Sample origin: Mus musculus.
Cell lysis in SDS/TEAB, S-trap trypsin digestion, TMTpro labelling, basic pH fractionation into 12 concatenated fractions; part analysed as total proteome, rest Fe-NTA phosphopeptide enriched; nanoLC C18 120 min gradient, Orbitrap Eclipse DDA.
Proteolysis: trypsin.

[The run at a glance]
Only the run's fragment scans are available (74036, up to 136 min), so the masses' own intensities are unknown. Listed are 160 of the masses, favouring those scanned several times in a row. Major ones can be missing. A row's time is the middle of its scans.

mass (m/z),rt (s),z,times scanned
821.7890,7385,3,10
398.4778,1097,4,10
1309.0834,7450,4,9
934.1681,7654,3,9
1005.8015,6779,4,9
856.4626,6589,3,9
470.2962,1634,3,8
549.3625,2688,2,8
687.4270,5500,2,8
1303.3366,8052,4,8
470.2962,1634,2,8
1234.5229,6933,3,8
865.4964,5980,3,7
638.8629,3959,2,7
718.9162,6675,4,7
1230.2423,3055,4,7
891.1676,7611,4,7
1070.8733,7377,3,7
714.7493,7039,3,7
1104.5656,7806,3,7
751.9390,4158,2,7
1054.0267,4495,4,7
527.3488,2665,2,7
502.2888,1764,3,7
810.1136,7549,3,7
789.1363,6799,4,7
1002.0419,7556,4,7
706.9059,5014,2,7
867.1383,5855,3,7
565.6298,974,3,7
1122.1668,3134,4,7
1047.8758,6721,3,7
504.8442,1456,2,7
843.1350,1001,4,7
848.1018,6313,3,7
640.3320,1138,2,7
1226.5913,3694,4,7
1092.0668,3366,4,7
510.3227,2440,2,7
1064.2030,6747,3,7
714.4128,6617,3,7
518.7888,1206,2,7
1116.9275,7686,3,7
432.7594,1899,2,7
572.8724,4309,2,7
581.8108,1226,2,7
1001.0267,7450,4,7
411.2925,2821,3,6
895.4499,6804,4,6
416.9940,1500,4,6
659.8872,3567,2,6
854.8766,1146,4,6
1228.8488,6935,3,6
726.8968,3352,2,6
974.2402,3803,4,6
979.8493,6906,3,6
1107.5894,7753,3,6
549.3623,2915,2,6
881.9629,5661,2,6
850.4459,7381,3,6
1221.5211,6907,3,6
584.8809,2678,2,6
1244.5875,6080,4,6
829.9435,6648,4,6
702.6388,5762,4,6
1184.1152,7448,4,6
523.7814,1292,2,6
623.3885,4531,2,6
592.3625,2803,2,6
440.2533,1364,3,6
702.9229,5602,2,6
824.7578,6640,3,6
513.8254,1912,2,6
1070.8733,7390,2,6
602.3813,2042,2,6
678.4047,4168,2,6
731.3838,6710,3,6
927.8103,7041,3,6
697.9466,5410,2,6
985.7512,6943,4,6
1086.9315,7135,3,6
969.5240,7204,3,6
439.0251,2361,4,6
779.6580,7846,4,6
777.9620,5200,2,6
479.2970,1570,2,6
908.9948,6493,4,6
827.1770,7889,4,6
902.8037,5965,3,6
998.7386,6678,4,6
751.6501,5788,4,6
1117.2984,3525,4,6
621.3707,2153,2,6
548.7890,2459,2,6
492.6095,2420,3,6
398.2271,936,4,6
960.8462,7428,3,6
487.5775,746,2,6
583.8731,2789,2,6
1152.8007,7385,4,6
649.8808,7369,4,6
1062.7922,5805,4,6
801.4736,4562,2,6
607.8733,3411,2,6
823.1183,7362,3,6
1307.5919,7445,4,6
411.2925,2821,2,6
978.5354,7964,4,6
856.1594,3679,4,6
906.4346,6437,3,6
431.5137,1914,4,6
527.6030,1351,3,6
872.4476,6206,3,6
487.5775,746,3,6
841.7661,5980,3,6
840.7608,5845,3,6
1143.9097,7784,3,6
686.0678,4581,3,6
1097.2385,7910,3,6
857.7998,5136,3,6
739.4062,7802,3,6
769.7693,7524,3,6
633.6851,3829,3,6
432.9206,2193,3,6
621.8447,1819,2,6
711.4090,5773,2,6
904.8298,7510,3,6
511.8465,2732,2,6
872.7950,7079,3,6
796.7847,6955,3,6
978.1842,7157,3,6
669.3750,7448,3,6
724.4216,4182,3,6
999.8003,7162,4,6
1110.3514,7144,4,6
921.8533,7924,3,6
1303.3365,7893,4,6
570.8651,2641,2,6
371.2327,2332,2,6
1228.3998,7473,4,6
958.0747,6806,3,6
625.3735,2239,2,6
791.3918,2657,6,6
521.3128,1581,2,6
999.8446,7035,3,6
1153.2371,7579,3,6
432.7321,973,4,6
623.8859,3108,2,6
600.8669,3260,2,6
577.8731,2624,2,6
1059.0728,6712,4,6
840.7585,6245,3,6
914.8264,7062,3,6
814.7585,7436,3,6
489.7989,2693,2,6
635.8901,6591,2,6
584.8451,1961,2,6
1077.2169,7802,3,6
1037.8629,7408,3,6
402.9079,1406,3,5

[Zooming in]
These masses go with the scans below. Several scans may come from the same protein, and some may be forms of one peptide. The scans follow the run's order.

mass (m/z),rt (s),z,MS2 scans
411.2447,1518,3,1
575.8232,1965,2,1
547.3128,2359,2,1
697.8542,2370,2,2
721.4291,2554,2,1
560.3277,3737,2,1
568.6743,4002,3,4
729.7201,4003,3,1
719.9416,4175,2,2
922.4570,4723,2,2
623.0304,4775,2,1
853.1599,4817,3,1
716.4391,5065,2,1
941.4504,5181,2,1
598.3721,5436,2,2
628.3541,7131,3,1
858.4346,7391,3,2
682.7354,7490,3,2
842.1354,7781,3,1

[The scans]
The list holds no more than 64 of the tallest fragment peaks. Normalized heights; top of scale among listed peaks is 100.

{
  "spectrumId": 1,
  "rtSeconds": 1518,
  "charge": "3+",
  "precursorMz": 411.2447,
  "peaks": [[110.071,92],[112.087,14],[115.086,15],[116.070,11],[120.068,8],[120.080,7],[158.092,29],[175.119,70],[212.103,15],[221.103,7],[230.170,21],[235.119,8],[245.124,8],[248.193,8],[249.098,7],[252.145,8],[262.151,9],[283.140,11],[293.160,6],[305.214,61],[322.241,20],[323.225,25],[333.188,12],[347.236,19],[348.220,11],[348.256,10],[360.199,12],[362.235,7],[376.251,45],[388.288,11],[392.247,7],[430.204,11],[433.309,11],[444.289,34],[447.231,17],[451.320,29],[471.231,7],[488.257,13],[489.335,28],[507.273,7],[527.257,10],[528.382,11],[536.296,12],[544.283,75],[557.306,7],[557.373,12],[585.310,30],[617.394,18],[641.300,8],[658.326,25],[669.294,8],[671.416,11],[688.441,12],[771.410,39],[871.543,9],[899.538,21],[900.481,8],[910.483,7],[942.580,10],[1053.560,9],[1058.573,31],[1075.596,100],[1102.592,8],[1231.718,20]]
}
Best match: (tmtpro)-RLNPNASR [99%]
Protein: RNA-binding protein NOB1 (Nob1, Q8BW10)
Peak labels: 175.119 [y1 +R], 262.151 [y2 +S], 333.188 [y3 +A], 447.231 [y4 +N], 544.283 [y5 +P], 658.326 [y6 +N], 771.410 [y7 +L], 688.441 [b3 +(tmtpro)-RLN], 899.538 [b5 +PN], 158.092 [y1-NH3], 245.124 [y2-NH3], 430.204 [y4-NH3], 527.257 [y5-NH3], 641.300 [y6-NH3], 557.373 [b2-NH3], 671.416 [b3-NH3], 871.543 [a5], 1231.718 [precursor], 283.140 [internal-PNA], 112.087 [imm R-NH3], 305.214 [cleaved tag]

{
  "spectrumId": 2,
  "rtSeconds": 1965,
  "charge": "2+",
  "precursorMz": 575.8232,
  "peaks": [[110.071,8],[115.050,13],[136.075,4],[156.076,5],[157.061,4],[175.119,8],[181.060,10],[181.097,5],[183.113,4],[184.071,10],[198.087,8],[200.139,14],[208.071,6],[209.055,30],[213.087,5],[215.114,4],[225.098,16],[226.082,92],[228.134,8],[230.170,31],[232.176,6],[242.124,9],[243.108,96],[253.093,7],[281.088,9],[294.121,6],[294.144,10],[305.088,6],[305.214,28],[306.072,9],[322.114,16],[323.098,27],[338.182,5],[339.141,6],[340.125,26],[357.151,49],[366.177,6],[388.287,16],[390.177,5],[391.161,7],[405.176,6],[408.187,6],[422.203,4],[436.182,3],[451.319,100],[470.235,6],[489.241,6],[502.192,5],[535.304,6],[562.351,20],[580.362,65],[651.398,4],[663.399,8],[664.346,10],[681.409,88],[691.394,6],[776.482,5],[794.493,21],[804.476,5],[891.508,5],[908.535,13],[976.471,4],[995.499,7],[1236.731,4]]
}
Best match: NQNLTEK(tmtpro) [99%]
Protein: Early endosome antigen 1 (Eea1, Q8BL66)
Peak labels: 451.319 [y1 +K(tmtpro)], 580.362 [y2 +E], 681.409 [y3 +T], 794.493 [y4 +L], 908.535 [y5 +N], 243.108 [b2 +NQ], 357.151 [b3 +N], 470.235 [b4 +L], 562.351 [y2-H2O], 663.399 [y3-H2O], 776.482 [y4-H2O], 891.508 [y5-NH3], 225.098 [b2-H2O], 226.082 [b2-NH3], 339.141 [b3-H2O], 340.125 [b3-NH3], 215.114 [a2], 200.139 [internal-NL-CO], 228.134 [internal-NL], 305.214 [cleaved tag]

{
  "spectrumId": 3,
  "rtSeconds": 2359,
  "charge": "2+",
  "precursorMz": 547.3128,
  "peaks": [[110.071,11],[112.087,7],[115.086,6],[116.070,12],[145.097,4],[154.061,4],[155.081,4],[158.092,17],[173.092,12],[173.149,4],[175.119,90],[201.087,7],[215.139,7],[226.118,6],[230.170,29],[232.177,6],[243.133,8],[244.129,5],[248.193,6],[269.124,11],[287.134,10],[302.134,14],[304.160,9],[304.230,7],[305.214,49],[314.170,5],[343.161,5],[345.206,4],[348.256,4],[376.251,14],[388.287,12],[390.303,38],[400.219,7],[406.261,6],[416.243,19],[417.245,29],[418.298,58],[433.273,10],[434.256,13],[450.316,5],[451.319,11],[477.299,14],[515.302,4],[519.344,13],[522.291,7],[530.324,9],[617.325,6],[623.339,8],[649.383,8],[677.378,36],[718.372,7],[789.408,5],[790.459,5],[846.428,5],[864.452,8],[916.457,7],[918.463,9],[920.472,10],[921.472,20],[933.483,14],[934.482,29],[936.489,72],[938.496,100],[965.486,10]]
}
Best match: (tmtpro)-ATAELER [95%]
Protein: Pleckstrin homology domain containing, family A member 5 (Plekha5, E9Q6H8)
Peak labels: 175.119 [y1 +R], 304.160 [y2 +E], 417.245 [y3 +L], 617.325 [y5 +AE], 718.372 [y6 +T], 376.251 [b1 +(tmtpro)-A], 477.299 [b2 +T], 677.378 [b4 +AE], 790.459 [b5 +L], 158.092 [y1-NH3], 287.134 [y2-NH3], 400.219 [y3-NH3], 530.324 [b3-H2O], 348.256 [a1], 649.383 [a4], 302.134 [internal-TAE], 314.170 [internal-AEL], 112.087 [imm R-NH3], 305.214 [cleaved tag]

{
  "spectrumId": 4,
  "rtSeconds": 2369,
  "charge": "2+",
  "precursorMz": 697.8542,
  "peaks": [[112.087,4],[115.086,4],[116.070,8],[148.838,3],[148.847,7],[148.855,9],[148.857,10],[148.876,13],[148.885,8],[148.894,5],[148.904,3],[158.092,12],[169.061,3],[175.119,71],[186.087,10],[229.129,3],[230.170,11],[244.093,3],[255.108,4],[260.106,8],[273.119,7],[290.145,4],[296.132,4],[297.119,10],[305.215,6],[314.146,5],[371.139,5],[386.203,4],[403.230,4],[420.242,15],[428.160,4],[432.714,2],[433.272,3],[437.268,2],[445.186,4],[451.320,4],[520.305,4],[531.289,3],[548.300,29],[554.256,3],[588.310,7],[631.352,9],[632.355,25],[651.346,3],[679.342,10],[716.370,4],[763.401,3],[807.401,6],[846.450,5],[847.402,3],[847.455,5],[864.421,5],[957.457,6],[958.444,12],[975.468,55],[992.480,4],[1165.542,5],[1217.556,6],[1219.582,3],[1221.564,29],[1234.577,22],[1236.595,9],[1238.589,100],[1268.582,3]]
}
Best match: (tmtpro)-DQMQGQLDR [99%]
Protein: Pleckstrin homology domain containing, family A member 5 (Plekha5, E9Q6H8)
Peak labels: 175.119 [y1 +R], 290.145 [y2 +D], 403.230 [y3 +L], 531.289 [y4 +Q], 588.310 [y5 +G], 716.370 [y6 +Q], 847.402 [y7 +M], 975.468 [y8 +Q], 420.242 [b1 +(tmtpro)-D], 548.300 [b2 +Q], 679.342 [b3 +M], 807.401 [b4 +Q], 864.421 [b5 +G], 992.480 [b6 +Q], 158.092 [y1-NH3], 273.119 [y2-NH3], 386.203 [y3-NH3], 957.457 [y8-H2O], 958.444 [y8-NH3], 520.305 [a2], 651.346 [a3], 186.087 [internal-QG], 260.106 [internal-QM], 314.146 [internal-QGQ], 445.186 [internal-QMQG], 112.087 [imm R-NH3], 305.215 [cleaved tag]

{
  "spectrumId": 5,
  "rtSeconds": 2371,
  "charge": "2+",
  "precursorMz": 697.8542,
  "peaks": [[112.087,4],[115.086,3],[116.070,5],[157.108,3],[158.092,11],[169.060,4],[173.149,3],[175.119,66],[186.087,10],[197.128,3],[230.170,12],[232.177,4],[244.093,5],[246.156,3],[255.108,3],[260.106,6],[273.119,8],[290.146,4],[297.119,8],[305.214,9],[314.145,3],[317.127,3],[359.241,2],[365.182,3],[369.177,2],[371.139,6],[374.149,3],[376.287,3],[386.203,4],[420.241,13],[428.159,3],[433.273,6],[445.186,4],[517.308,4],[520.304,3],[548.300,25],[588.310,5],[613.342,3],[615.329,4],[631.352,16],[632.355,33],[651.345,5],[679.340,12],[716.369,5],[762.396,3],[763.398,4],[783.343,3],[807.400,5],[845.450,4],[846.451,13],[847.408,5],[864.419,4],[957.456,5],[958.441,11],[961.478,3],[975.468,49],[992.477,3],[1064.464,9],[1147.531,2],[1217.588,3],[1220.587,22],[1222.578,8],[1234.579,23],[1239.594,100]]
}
The same precursor as scan 4 and at about the same time. Recurring here: scan 4's b5, b6, y1, y2, y5, y6, y7 and y8.
Best match: (tmtpro)-DQMQGQLDR [99%]
Protein: Pleckstrin homology domain containing, family A member 5 (Plekha5, E9Q6H8)
Peak labels: 175.119 [y1 +R], 290.146 [y2 +D], 588.310 [y5 +GQL], 716.369 [y6 +Q], 847.408 [y7 +M], 975.468 [y8 +Q], 420.241 [b1 +(tmtpro)-D], 548.300 [b2 +Q], 679.340 [b3 +M], 807.400 [b4 +Q], 864.419 [b5 +G], 992.477 [b6 +Q], 1220.587 [b8 +LD], 157.108 [y1-H2O], 158.092 [y1-NH3], 273.119 [y2-NH3], 386.203 [y3-NH3], 957.456 [y8-H2O], 958.441 [y8-NH3], 520.304 [a2], 651.345 [a3], 186.087 [internal-QG], 260.106 [internal-QM], 314.145 [internal-QGQ], 317.127 [internal-MQG], 445.186 [internal-QMQG], 112.087 [imm R-NH3], 305.214 [cleaved tag]
Likely also present: (tmtpro)-QDVDNASLAR [z=2] - 246.156 [y2], 359.241 [y3], 517.308 [y5], 631.352 [y6], 762.396 [b4], 845.450 [y8]

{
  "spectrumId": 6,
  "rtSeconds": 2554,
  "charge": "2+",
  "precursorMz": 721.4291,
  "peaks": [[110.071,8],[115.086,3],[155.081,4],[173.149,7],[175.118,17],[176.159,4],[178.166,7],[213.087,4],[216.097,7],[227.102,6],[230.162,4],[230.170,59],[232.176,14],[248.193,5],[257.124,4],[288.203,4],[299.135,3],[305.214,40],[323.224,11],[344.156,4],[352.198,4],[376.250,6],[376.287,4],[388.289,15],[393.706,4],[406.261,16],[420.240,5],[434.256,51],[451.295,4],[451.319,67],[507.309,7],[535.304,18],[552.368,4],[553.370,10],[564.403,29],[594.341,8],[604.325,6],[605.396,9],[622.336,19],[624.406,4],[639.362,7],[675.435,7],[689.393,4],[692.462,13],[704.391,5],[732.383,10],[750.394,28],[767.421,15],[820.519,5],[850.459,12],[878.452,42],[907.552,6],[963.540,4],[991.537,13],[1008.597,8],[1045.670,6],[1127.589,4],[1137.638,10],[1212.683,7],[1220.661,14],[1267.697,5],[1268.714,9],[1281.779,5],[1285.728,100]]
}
Best match: (tmtpro)-ETSQQLK(tmtpro) [95%]
Protein: Early endosome antigen 1 (Eea1, Q8BL66) (or a close relative)
Peak labels: 451.319 [y1 +K(tmtpro)], 564.403 [y2 +L], 692.462 [y3 +Q], 820.519 [y4 +Q], 907.552 [y5 +S], 1008.597 [y6 +T], 434.256 [b1 +(tmtpro)-E], 535.304 [b2 +T], 622.336 [b3 +S], 750.394 [b4 +Q], 878.452 [b5 +Q], 991.537 [b6 +L], 675.435 [y3-NH3], 604.325 [b3-H2O], 732.383 [b4-H2O], 406.261 [a1], 507.309 [a2], 594.341 [a3], 850.459 [a5], 963.540 [a6], 216.097 [internal-SQ], 257.124 [internal-QQ], 344.156 [internal-SQQ], 305.214 [cleaved tag]

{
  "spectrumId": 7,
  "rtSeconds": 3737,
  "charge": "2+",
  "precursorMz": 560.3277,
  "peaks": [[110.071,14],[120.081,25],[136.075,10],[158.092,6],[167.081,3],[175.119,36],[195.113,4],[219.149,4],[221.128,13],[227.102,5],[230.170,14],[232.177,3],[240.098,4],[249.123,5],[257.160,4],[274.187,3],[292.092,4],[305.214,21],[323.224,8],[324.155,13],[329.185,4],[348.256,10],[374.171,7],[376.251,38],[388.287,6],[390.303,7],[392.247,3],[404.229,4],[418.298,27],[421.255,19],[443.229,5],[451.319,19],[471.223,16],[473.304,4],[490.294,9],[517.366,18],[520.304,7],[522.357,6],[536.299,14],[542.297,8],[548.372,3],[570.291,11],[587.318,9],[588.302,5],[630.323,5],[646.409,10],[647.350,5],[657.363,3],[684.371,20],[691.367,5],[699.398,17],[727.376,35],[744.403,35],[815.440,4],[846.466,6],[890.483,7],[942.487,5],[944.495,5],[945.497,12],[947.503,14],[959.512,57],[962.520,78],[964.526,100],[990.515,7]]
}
Best match: (tmtpro)-APPEFVR [98%]
Protein: PRKR-interacting protein 1 (Prkrip1, Q9CWV6)
Peak labels: 175.119 [y1 +R], 274.187 [y2 +V], 421.255 [y3 +F], 647.350 [y5 +PE], 744.403 [y6 +P], 376.251 [b1 +(tmtpro)-A], 473.304 [b2 +P], 699.398 [b4 +PE], 846.466 [b5 +F], 158.092 [y1-NH3], 257.160 [y2-NH3], 404.229 [y3-NH3], 630.323 [y5-NH3], 727.376 [y6-NH3], 348.256 [a1], 324.155 [internal-PPE], 374.171 [internal-PEF], 471.223 [internal-PPEF], 570.291 [internal-PPEFV], 120.081 [imm F], 305.214 [cleaved tag]

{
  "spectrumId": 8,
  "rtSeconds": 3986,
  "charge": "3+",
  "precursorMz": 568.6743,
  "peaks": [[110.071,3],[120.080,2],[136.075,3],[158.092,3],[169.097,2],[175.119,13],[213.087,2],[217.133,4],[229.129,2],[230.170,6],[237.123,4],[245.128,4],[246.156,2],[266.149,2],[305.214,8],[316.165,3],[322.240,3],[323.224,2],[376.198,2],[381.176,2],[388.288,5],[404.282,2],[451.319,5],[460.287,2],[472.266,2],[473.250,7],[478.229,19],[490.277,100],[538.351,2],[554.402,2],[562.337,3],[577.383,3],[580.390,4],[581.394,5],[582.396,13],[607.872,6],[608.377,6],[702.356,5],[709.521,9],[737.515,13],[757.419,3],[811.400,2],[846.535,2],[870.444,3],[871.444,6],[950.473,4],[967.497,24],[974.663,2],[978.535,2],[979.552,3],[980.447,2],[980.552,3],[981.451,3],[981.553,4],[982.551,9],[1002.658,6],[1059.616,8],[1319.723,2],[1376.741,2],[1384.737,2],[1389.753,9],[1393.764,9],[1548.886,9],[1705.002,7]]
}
Best match: (tmtpro)-K(tmtpro)PPAPDPFAR [99%]
Protein: Rho-associated protein kinase 2 (Rock2, P70336)
Peak labels: 175.119 [y1 +R], 246.156 [y2 +A], 490.277 [y4 +PF], 702.356 [y6 +PD], 870.444 [y8 +PA], 967.497 [y9 +P], 737.515 [b1 +(tmtpro)-K(tmtpro)], 1002.658 [b4 +PPA], 607.872 [b6++ +PD], 158.092 [y1-NH3], 229.129 [y2-NH3], 376.198 [y3-NH3], 472.266 [y4-H2O], 473.250 [y4-NH3], 950.473 [y9-NH3], 709.521 [a1], 974.663 [a4], 169.097 [internal-PA], 213.087 [internal-PD], 217.133 [internal-PF-CO], 245.128 [internal-PF], 266.149 [internal-PPA], 316.165 [internal-PFA], 381.176 [internal-PAPD], 478.229 [internal-PPAPD], 120.080 [imm F], 305.214 [cleaved tag], 608.377 [b6++ iso1]

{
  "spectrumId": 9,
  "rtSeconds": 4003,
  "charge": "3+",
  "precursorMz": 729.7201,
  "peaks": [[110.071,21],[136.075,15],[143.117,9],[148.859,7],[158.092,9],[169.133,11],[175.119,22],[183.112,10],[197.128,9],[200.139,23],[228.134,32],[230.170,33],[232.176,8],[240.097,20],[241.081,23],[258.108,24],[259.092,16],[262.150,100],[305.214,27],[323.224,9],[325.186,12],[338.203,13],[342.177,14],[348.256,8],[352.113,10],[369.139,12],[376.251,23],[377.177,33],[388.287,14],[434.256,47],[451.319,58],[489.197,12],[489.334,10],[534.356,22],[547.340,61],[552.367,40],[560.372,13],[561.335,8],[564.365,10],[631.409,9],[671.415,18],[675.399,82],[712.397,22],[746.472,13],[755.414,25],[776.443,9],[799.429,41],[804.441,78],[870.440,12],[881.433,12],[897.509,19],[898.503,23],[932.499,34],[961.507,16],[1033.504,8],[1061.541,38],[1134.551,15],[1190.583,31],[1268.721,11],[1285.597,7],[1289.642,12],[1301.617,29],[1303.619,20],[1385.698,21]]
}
Best match: (tmtpro)-ELQEQEEVVSC(cam)TK(tmtpro) [99%]
Protein: Early endosome antigen 1 (Eea1, Q8BL66)
Peak labels: 451.319 [y1 +K(tmtpro)], 552.367 [y2 +T], 712.397 [y3 +C(cam)], 799.429 [y4 +S], 898.503 [y5 +V], 434.256 [b1 +(tmtpro)-E], 547.340 [b2 +L], 675.399 [b3 +Q], 804.441 [b4 +E], 932.499 [b5 +Q], 1061.541 [b6 +E], 1190.583 [b7 +E], 1289.642 [b8 +V], 534.356 [y2-H2O], 776.443 [a4], 240.097 [internal-QE-H2O], 241.081 [internal-EE-H2O], 258.108 [internal-QE], 259.092 [internal-EE], 305.214 [cleaved tag]

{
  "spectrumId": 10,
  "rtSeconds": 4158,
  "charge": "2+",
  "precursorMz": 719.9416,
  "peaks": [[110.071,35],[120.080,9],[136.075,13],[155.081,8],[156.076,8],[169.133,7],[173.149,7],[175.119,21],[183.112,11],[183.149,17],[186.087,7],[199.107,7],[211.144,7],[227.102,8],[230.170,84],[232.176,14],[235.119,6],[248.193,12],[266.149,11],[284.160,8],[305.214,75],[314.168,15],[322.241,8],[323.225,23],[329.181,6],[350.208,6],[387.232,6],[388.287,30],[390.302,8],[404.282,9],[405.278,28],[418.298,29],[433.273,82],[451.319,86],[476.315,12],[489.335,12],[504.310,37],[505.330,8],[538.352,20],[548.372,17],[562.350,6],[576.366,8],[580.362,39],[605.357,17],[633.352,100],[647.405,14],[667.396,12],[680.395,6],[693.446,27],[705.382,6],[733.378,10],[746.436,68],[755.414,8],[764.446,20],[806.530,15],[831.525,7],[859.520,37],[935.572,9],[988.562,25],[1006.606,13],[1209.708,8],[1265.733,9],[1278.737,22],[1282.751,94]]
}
Best match: (tmtpro)-QAELLEK(tmtpro) [99%]
Protein: SRSF protein kinase 1 (Srpk1, O70551) (or a close relative)
Peak labels: 451.319 [y1 +K(tmtpro)], 580.362 [y2 +E], 693.446 [y3 +L], 806.530 [y4 +L], 935.572 [y5 +E], 1006.606 [y6 +A], 433.273 [b1 +(tmtpro)-Q], 504.310 [b2 +A], 633.352 [b3 +E], 746.436 [b4 +L], 859.520 [b5 +L], 988.562 [b6 +E], 562.350 [y2-H2O], 405.278 [a1], 476.315 [a2], 605.357 [a3], 831.525 [a5], 305.214 [cleaved tag]

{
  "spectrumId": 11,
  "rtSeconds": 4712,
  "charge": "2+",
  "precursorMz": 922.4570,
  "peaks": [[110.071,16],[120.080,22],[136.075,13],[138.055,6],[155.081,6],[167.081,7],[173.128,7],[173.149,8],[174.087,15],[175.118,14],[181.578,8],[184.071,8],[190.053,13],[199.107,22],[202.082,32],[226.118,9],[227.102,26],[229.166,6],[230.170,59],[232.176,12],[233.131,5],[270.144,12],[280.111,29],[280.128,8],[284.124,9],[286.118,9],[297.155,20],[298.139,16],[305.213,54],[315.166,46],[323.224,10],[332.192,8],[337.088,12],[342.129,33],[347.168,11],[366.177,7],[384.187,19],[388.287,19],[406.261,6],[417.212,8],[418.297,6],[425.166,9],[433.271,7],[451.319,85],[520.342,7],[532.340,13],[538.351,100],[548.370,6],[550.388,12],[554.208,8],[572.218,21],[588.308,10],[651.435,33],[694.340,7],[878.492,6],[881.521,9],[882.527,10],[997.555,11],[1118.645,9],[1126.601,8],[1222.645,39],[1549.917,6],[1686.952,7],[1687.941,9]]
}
Best match: NSLC(cam)FPEDTEISK(tmtpro) [99%]
Protein: Rho-associated protein kinase 2 (Rock2, P70336)
Peak labels: 451.319 [y1 +K(tmtpro)], 538.351 [y2 +S], 651.435 [y3 +I], 881.521 [y5 +TE], 1222.645 [y8 +PED], 202.082 [b2 +NS], 315.166 [b3 +L], 520.342 [y2-H2O], 184.071 [b2-H2O], 297.155 [b3-H2O], 298.139 [b3-NH3], 174.087 [a2], 342.129 [internal-PED], 572.218 [internal-PEDTE], 120.080 [imm F], 305.213 [cleaved tag]

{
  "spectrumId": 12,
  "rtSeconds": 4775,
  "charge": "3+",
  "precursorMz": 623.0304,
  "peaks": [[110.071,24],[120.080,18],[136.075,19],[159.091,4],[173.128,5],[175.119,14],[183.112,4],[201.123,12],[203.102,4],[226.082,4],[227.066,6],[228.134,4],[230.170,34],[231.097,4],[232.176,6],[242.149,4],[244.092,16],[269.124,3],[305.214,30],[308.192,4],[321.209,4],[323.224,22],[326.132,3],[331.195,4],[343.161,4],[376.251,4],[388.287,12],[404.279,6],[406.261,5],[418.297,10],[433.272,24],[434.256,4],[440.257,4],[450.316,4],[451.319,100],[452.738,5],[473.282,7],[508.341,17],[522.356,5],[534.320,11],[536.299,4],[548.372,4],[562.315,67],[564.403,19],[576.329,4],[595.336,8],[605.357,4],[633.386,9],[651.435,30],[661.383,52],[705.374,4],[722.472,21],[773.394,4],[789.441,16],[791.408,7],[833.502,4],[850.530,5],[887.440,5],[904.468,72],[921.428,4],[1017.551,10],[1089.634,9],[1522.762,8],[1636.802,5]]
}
Best match: (tmtpro)-QEVQDLQASLK(tmtpro) [99%]
Protein: Early endosome antigen 1 (Eea1, Q8BL66)
Peak labels: 451.319 [y1 +K(tmtpro)], 564.403 [y2 +L], 651.435 [y3 +S], 722.472 [y4 +A], 850.530 [y5 +Q], 433.272 [b1 +(tmtpro)-Q], 562.315 [b2 +E], 661.383 [b3 +V], 789.441 [b4 +Q], 904.468 [b5 +D], 1017.551 [b6 +L], 833.502 [y5-NH3], 595.336 [y8-NH3++], 887.440 [b5-NH3], 534.320 [a2], 633.386 [a3], 173.128 [internal-SL-CO], 183.112 [internal-SL-H2O], 201.123 [internal-SL], 228.134 [internal-VQ], 242.149 [internal-LQ], 244.092 [internal-QD], 343.161 [internal-VQD], 305.214 [cleaved tag]

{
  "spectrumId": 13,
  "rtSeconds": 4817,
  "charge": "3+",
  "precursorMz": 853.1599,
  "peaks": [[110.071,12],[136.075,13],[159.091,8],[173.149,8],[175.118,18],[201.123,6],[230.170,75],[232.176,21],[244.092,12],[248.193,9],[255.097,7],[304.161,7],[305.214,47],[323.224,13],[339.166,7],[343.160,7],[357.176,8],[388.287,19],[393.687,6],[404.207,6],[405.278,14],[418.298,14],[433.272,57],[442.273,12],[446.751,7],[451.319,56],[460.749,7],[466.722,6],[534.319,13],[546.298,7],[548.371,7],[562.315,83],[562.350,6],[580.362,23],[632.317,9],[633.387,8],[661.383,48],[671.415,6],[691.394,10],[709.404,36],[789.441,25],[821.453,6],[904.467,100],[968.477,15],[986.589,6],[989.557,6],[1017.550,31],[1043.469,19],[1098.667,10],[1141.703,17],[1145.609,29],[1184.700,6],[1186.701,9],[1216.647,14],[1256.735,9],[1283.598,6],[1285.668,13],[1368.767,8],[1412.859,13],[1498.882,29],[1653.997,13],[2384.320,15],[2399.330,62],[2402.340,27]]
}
Against scan 12, the neutral mass is about 690.39 Da heavier. The peaks in common include scan 12's b1, b2, b3, b4, b5, b6 and y1. Shifted by that mass: scan 12's y4 to 1412.859 (y7 here).
Best match: (tmtpro)-QEVQDLQASLK(tmtpro)EEK(tmtpro) [99%]
Protein: Early endosome antigen 1 (Eea1, Q8BL66)
Peak labels: 451.319 [y1 +K(tmtpro)], 580.362 [y2 +E], 709.404 [y3 +E], 1141.703 [y4 +K(tmtpro)], 671.415 [y6++ +SL], 1412.859 [y7 +A], 1653.997 [y9 +LQ], 433.272 [b1 +(tmtpro)-Q], 562.315 [b2 +E], 661.383 [b3 +V], 789.441 [b4 +Q], 904.467 [b5 +D], 1017.550 [b6 +L], 1145.609 [b7 +Q], 1216.647 [b8 +A], 989.557 [b12++], 562.350 [y2-H2O], 691.394 [y3-H2O], 1285.668 [b9-H2O], 405.278 [a1], 534.319 [a2], 633.387 [a3], 201.123 [internal-SL], 244.092 [internal-QD], 339.166 [internal-EVQ-H2O], 343.160 [internal-VQD], 357.176 [internal-EVQ], 305.214 [cleaved tag]

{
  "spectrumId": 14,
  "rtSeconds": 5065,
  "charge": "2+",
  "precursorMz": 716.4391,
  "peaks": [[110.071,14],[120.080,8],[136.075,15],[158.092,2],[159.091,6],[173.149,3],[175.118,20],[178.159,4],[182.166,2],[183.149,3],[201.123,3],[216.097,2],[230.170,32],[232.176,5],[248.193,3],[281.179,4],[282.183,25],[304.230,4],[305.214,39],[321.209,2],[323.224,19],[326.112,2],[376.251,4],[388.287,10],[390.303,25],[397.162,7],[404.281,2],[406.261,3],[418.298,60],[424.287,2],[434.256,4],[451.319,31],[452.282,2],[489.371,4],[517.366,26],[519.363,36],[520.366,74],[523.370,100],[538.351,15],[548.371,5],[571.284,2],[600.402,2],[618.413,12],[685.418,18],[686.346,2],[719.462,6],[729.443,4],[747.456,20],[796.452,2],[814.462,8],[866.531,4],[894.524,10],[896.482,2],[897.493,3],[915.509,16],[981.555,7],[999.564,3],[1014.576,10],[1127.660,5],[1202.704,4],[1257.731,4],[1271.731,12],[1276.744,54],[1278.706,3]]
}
Best match: (tmtpro)-LVTEFSK(tmtpro) [99%]
Protein: RNA-binding protein NOB1 (Nob1, Q8BW10)
Peak labels: 451.319 [y1 +K(tmtpro)], 538.351 [y2 +S], 685.418 [y3 +F], 814.462 [y4 +E], 915.509 [y5 +T], 1014.576 [y6 +V], 418.298 [b1 +(tmtpro)-L], 517.366 [b2 +V], 618.413 [b3 +T], 747.456 [b4 +E], 894.524 [b5 +F], 981.555 [b6 +S], 796.452 [y4-H2O], 897.493 [y5-H2O], 600.402 [b3-H2O], 729.443 [b4-H2O], 390.303 [a1], 489.371 [a2], 719.462 [a4], 866.531 [a5], 120.080 [imm F], 305.214 [cleaved tag]

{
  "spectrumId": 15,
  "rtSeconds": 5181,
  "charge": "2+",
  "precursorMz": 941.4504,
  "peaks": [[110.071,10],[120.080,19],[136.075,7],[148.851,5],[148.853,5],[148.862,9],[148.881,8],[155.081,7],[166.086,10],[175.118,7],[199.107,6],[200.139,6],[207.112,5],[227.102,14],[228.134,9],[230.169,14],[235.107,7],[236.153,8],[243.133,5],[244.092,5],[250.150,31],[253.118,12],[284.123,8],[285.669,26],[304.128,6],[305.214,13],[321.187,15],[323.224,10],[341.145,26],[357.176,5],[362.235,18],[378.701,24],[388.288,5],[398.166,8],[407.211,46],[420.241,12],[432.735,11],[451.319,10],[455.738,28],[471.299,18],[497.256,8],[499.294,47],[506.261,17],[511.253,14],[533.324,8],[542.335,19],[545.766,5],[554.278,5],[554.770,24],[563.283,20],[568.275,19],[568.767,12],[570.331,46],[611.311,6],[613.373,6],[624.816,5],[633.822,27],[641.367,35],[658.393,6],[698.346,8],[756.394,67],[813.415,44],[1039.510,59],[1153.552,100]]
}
Best match: (tmtpro)-GHAADGPENLEFSSF [99%]
Protein: RNA-binding protein NOB1 (Nob1, Q8BW10)
Peak labels: 166.086 [y1 +F], 253.118 [y2 +S], 362.235 [b1 +(tmtpro)-G], 499.294 [b2 +H], 570.331 [b3 +A], 641.367 [b4 +A], 756.394 [b5 +D], 813.415 [b6 +G], 455.738 [b7++ +P], 1039.510 [b8 +E], 1153.552 [b9 +N], 633.822 [b10++ +L], 698.346 [b11++ +E], 235.107 [y2-H2O], 511.253 [b8-H2O++], 568.275 [b9-H2O++], 568.767 [b9-NH3++], 624.816 [b10-H2O++], 471.299 [a2], 542.335 [a3], 613.373 [a4], 155.081 [internal-GP], 199.107 [internal-PE-CO], 200.139 [internal-NL-CO], 227.102 [internal-PE], 228.134 [internal-NL], 243.133 [internal-LE], 244.092 [internal-EN], 284.123 [internal-GPE], 341.145 [internal-PEN], 357.176 [internal-ENL], 398.166 [internal-GPEN], 110.071 [imm H], 120.080 [imm F], 305.214 [cleaved tag]

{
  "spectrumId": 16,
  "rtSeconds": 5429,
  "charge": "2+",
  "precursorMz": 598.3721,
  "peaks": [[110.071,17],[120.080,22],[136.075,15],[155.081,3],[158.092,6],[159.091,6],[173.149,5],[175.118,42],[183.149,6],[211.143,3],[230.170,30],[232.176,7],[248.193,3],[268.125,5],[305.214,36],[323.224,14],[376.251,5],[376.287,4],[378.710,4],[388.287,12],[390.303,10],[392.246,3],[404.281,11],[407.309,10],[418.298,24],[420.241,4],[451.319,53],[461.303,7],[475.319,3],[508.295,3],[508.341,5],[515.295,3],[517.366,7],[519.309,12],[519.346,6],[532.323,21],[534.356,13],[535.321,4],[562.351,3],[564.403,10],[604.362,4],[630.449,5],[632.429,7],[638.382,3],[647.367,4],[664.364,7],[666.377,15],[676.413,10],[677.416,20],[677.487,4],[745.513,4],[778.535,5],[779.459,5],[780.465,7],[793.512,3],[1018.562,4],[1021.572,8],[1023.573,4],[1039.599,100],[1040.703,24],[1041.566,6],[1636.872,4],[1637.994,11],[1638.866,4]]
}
Best match: (tmtpro)-IVIYIDR [85%]; else (tmtpro)-LVLYIDR [5%]
I/L variants: identical fragment masses.
Protein: Tuftelin-interacting protein 11 (Tfip11, Q9ERA6) (or a close relative)
Peak labels for the leading candidate: 175.118 [y1 +R], 418.298 [b1 +(tmtpro)-I], 517.366 [b2 +V], 630.449 [b3 +I], 793.512 [b4 +Y], 158.092 [y1-NH3], 390.303 [a1], 136.075 [imm Y], 305.214 [cleaved tag]

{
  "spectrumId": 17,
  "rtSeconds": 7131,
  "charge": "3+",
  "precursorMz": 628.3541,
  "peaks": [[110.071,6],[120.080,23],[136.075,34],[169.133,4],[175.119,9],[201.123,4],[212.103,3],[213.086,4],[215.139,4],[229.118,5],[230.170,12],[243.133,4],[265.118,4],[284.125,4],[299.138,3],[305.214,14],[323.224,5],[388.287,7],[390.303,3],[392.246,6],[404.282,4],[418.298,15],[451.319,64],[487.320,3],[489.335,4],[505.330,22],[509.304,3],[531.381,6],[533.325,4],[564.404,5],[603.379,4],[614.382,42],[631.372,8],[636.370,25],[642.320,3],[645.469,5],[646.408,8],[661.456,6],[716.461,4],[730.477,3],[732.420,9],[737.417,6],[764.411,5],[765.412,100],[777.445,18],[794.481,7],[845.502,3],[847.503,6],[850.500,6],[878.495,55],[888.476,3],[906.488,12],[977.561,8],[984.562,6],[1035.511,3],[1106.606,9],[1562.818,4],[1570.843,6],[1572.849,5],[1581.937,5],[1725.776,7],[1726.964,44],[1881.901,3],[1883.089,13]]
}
Best match: (tmtpro)-SLMELVEYYK(tmtpro) [99%]
Protein: Guanine nucleotide exchange factor VAV3 (Vav3, Q9R0C8)
Peak labels: 451.319 [y1 +K(tmtpro)], 614.382 [y2 +Y], 777.445 [y3 +Y], 906.488 [y4 +E], 392.246 [b1 +(tmtpro)-S], 505.330 [b2 +L], 636.370 [b3 +M], 765.412 [b4 +E], 878.495 [b5 +L], 977.561 [b6 +V], 1106.606 [b7 +E], 888.476 [y4-H2O], 487.320 [b2-H2O], 737.417 [a4], 850.500 [a5], 201.123 [internal-VE-CO], 215.139 [internal-EL-CO], 229.118 [internal-VE], 243.133 [internal-EL], 136.075 [imm Y], 305.214 [cleaved tag]

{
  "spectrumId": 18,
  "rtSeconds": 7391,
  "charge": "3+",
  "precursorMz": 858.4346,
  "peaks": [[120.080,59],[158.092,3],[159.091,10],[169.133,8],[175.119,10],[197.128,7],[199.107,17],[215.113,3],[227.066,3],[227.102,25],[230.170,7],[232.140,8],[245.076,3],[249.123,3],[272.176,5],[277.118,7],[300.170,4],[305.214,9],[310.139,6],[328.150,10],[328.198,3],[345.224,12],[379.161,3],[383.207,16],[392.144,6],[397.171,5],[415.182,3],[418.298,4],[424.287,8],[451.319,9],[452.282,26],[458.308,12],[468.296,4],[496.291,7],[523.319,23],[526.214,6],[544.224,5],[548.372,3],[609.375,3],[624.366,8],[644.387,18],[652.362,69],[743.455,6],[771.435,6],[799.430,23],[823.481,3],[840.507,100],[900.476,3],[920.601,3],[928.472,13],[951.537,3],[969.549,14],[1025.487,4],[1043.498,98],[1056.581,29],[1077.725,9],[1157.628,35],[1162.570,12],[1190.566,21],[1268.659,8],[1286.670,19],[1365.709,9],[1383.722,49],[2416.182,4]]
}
Best match: (tmtpro)-FAEFEDFPETSEPVWILGR [99%]
Protein: Cysteine protease (Atg4b, A0A0R4J065)
Peak labels: 175.119 [y1 +R], 232.140 [y2 +G], 345.224 [y3 +L], 458.308 [y4 +I], 644.387 [y5 +W], 743.455 [y6 +V], 840.507 [y7 +P], 969.549 [y8 +E], 1056.581 [y9 +S], 1157.628 [y10 +T], 1286.670 [y11 +E], 1383.722 [y12 +P], 452.282 [b1 +(tmtpro)-F], 523.319 [b2 +A], 652.362 [b3 +E], 799.430 [b4 +F], 928.472 [b5 +E], 1043.498 [b6 +D], 1190.566 [b7 +F], 158.092 [y1-NH3], 215.113 [y2-NH3], 328.198 [y3-NH3], 823.481 [y7-NH3], 951.537 [y8-H2O], 1268.659 [y11-H2O], 1365.709 [y12-H2O], 1025.487 [b6-H2O], 424.287 [a1], 624.366 [a3], 771.435 [a4], 900.476 [a5], 1162.570 [a7], 169.133 [internal-PV-CO], 197.128 [internal-PV], 199.107 [internal-PE-CO], 227.066 [internal-ED-H2O], 227.102 [internal-PE], 245.076 [internal-ED], 249.123 [internal-EF-CO], 272.176 [internal-WI-CO], 277.118 [internal-EF], 300.170 [internal-WI], 310.139 [internal-PET-H2O], 328.150 [internal-PET], 383.207 [internal-PVW], 392.144 [internal-FED], 415.182 [internal-PETS], 496.291 [internal-PVWI], 544.224 [internal-PETSE], 609.375 [internal-PVWIL], 120.080 [imm F], 159.091 [imm W], 305.214 [cleaved tag]

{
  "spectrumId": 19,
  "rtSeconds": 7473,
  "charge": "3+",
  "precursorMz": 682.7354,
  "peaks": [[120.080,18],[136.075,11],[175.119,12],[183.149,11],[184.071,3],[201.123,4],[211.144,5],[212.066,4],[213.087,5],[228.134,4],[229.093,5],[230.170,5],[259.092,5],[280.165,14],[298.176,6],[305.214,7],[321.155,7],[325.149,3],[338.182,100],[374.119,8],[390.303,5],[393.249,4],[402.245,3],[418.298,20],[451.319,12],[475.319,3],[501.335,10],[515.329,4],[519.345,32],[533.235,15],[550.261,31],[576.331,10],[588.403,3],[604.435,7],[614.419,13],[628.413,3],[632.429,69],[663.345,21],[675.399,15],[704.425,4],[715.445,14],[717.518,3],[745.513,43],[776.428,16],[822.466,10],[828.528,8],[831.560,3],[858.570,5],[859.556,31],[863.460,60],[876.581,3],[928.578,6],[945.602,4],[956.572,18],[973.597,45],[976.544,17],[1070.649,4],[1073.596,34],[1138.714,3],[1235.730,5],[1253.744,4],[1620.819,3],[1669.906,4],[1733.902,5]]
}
Best match: (tmtpro)-LTLLNNPLSIIPDYR [99%]
Protein: Nischarin (Nisch, Q80TM9)
Peak labels: 175.119 [y1 +R], 338.182 [y2 +Y], 550.261 [y4 +PD], 663.345 [y5 +I], 776.428 [y6 +I], 863.460 [y7 +S], 976.544 [y8 +L], 1073.596 [y9 +P], 418.298 [b1 +(tmtpro)-L], 519.345 [b2 +T], 632.429 [b3 +L], 745.513 [b4 +L], 859.556 [b5 +N], 973.597 [b6 +N], 1070.649 [b7 +P], 321.155 [y2-NH3], 533.235 [y4-NH3], 501.335 [b2-H2O], 614.419 [b3-H2O], 956.572 [b6-NH3], 1253.744 [b9-NH3], 390.303 [a1], 604.435 [a3], 717.518 [a4], 831.560 [a5], 945.602 [a6], 183.149 [internal-PL-CO], 201.123 [internal-LS], 211.144 [internal-PL], 213.087 [internal-PD], 228.134 [internal-LN], 229.093 [internal-NN], 280.165 [internal-PLS-H2O], 298.176 [internal-PLS], 136.075 [imm Y], 305.214 [cleaved tag]

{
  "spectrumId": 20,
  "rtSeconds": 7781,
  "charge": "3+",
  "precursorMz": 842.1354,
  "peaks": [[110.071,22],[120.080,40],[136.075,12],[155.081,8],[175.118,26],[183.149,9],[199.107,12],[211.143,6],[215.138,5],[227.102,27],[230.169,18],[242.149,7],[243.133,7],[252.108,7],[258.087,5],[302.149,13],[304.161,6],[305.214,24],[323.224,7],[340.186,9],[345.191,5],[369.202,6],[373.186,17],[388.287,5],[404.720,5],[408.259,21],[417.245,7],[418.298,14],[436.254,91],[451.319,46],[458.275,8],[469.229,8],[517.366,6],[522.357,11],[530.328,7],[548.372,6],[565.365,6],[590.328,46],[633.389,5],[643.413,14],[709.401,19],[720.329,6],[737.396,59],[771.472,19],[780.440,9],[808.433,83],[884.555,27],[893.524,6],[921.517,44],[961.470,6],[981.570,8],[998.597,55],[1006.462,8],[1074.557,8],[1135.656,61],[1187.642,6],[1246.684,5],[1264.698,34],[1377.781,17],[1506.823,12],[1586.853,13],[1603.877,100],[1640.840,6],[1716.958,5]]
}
Best match: (tmtpro)-MPGFALPELEHNLQLLIER [99%]
Protein: Tuftelin-interacting protein 11 (Tfip11, Q9ERA6)
Peak labels: 175.118 [y1 +R], 304.161 [y2 +E], 417.245 [y3 +I], 530.328 [y4 +L], 643.413 [y5 +L], 771.472 [y6 +Q], 884.555 [y7 +L], 998.597 [y8 +N], 1135.656 [y9 +H], 1264.698 [y10 +E], 1377.781 [y11 +L], 1506.823 [y12 +E], 1603.877 [y13 +P], 1716.958 [y14 +L], 436.254 [b1 +(tmtpro)-M], 590.328 [b3 +PG], 737.396 [b4 +F], 808.433 [b5 +A], 921.517 [b6 +L], 1640.840 [b12], 981.570 [y8-NH3], 1246.684 [y10-H2O], 1586.853 [y13-NH3], 408.259 [a1], 709.401 [a4], 780.440 [a5], 893.524 [a6], 155.081 [internal-PG], 183.149 [internal-LP-CO], 199.107 [internal-PE-CO], 211.143 [internal-LP], 215.138 [internal-EL-CO], 227.102 [internal-PE], 242.149 [internal-LQ], 243.133 [internal-EL], 252.108 [internal-HN], 302.149 [internal-PGF], 340.186 [internal-LPE], 373.186 [internal-PGFA], 469.229 [internal-PELE], 720.329 [internal-PELEHN], 110.071 [imm H], 120.080 [imm F], 305.214 [cleaved tag]

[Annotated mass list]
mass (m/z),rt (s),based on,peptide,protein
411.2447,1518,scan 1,(tmtpro)-RLNPNASR,Nob1
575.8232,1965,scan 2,NQNLTEK(tmtpro),Eea1
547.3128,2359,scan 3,(tmtpro)-ATAELER,Plekha5
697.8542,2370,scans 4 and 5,(tmtpro)-DQMQGQLDR,Plekha5
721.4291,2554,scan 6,(tmtpro)-ETSQQLK(tmtpro),Eea1 (or a close relative)
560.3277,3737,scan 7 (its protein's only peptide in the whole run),(tmtpro)-APPEFVR,Prkrip1 (rests on one peptide)
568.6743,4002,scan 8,(tmtpro)-K(tmtpro)PPAPDPFAR,Rock2
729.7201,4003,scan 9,(tmtpro)-ELQEQEEVVSC(cam)TK(tmtpro),Eea1
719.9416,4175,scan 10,(tmtpro)-QAELLEK(tmtpro),Srpk1 (or a close relative)
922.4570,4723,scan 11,NSLC(cam)FPEDTEISK(tmtpro),Rock2
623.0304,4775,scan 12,(tmtpro)-QEVQDLQASLK(tmtpro),Eea1
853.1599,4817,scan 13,(tmtpro)-QEVQDLQASLK(tmtpro)EEK(tmtpro),Eea1
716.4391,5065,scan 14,(tmtpro)-LVTEFSK(tmtpro),Nob1
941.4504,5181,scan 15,(tmtpro)-GHAADGPENLEFSSF,Nob1
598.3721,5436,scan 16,(tmtpro)-IVIYIDR,Tfip11 (or a close relative)
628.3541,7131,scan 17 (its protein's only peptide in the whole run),(tmtpro)-SLMELVEYYK(tmtpro),Vav3 (rests on one peptide)
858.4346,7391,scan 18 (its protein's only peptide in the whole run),(tmtpro)-FAEFEDFPETSEPVWILGR,Atg4b (rests on one peptide)
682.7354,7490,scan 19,(tmtpro)-LTLLNNPLSIIPDYR,Nisch
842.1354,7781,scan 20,(tmtpro)-MPGFALPELEHNLQLLIER,Tfip11

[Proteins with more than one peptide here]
- Scans 1, 14 and 15: 3 peptides of RNA-binding protein NOB1 (Nob1, Q8BW10). These scans cover residues 65-71, 144-158 and 389-396 of its 403 residues.
- Scans 2, 6, 9, 12 and 13: 5 peptides of Early endosome antigen 1 (Eea1, Q8BL66). These scans cover residues 90-103, 304-310, 773-785 and 924-930 of its 1411 residues. 1 of the peptides could also come from a close relative.
- Scans 3, 4 and 5: 2 peptides of Pleckstrin homology domain containing, family A member 5 (Plekha5, E9Q6H8). These scans cover residues 814-820 and 837-845 of its 1269 residues.
- Scans 8 and 11: 2 peptides of Rho-associated protein kinase 2 (Rock2, P70336). These scans cover residues 311-323 and 1351-1360 of its 1388 residues.
- Scans 16 and 20: 2 peptides of Tuftelin-interacting protein 11 (Tfip11, Q9ERA6). These scans cover residues 313-331 and 808-814 of its 838 residues. 1 of the peptides could also come from a close relative.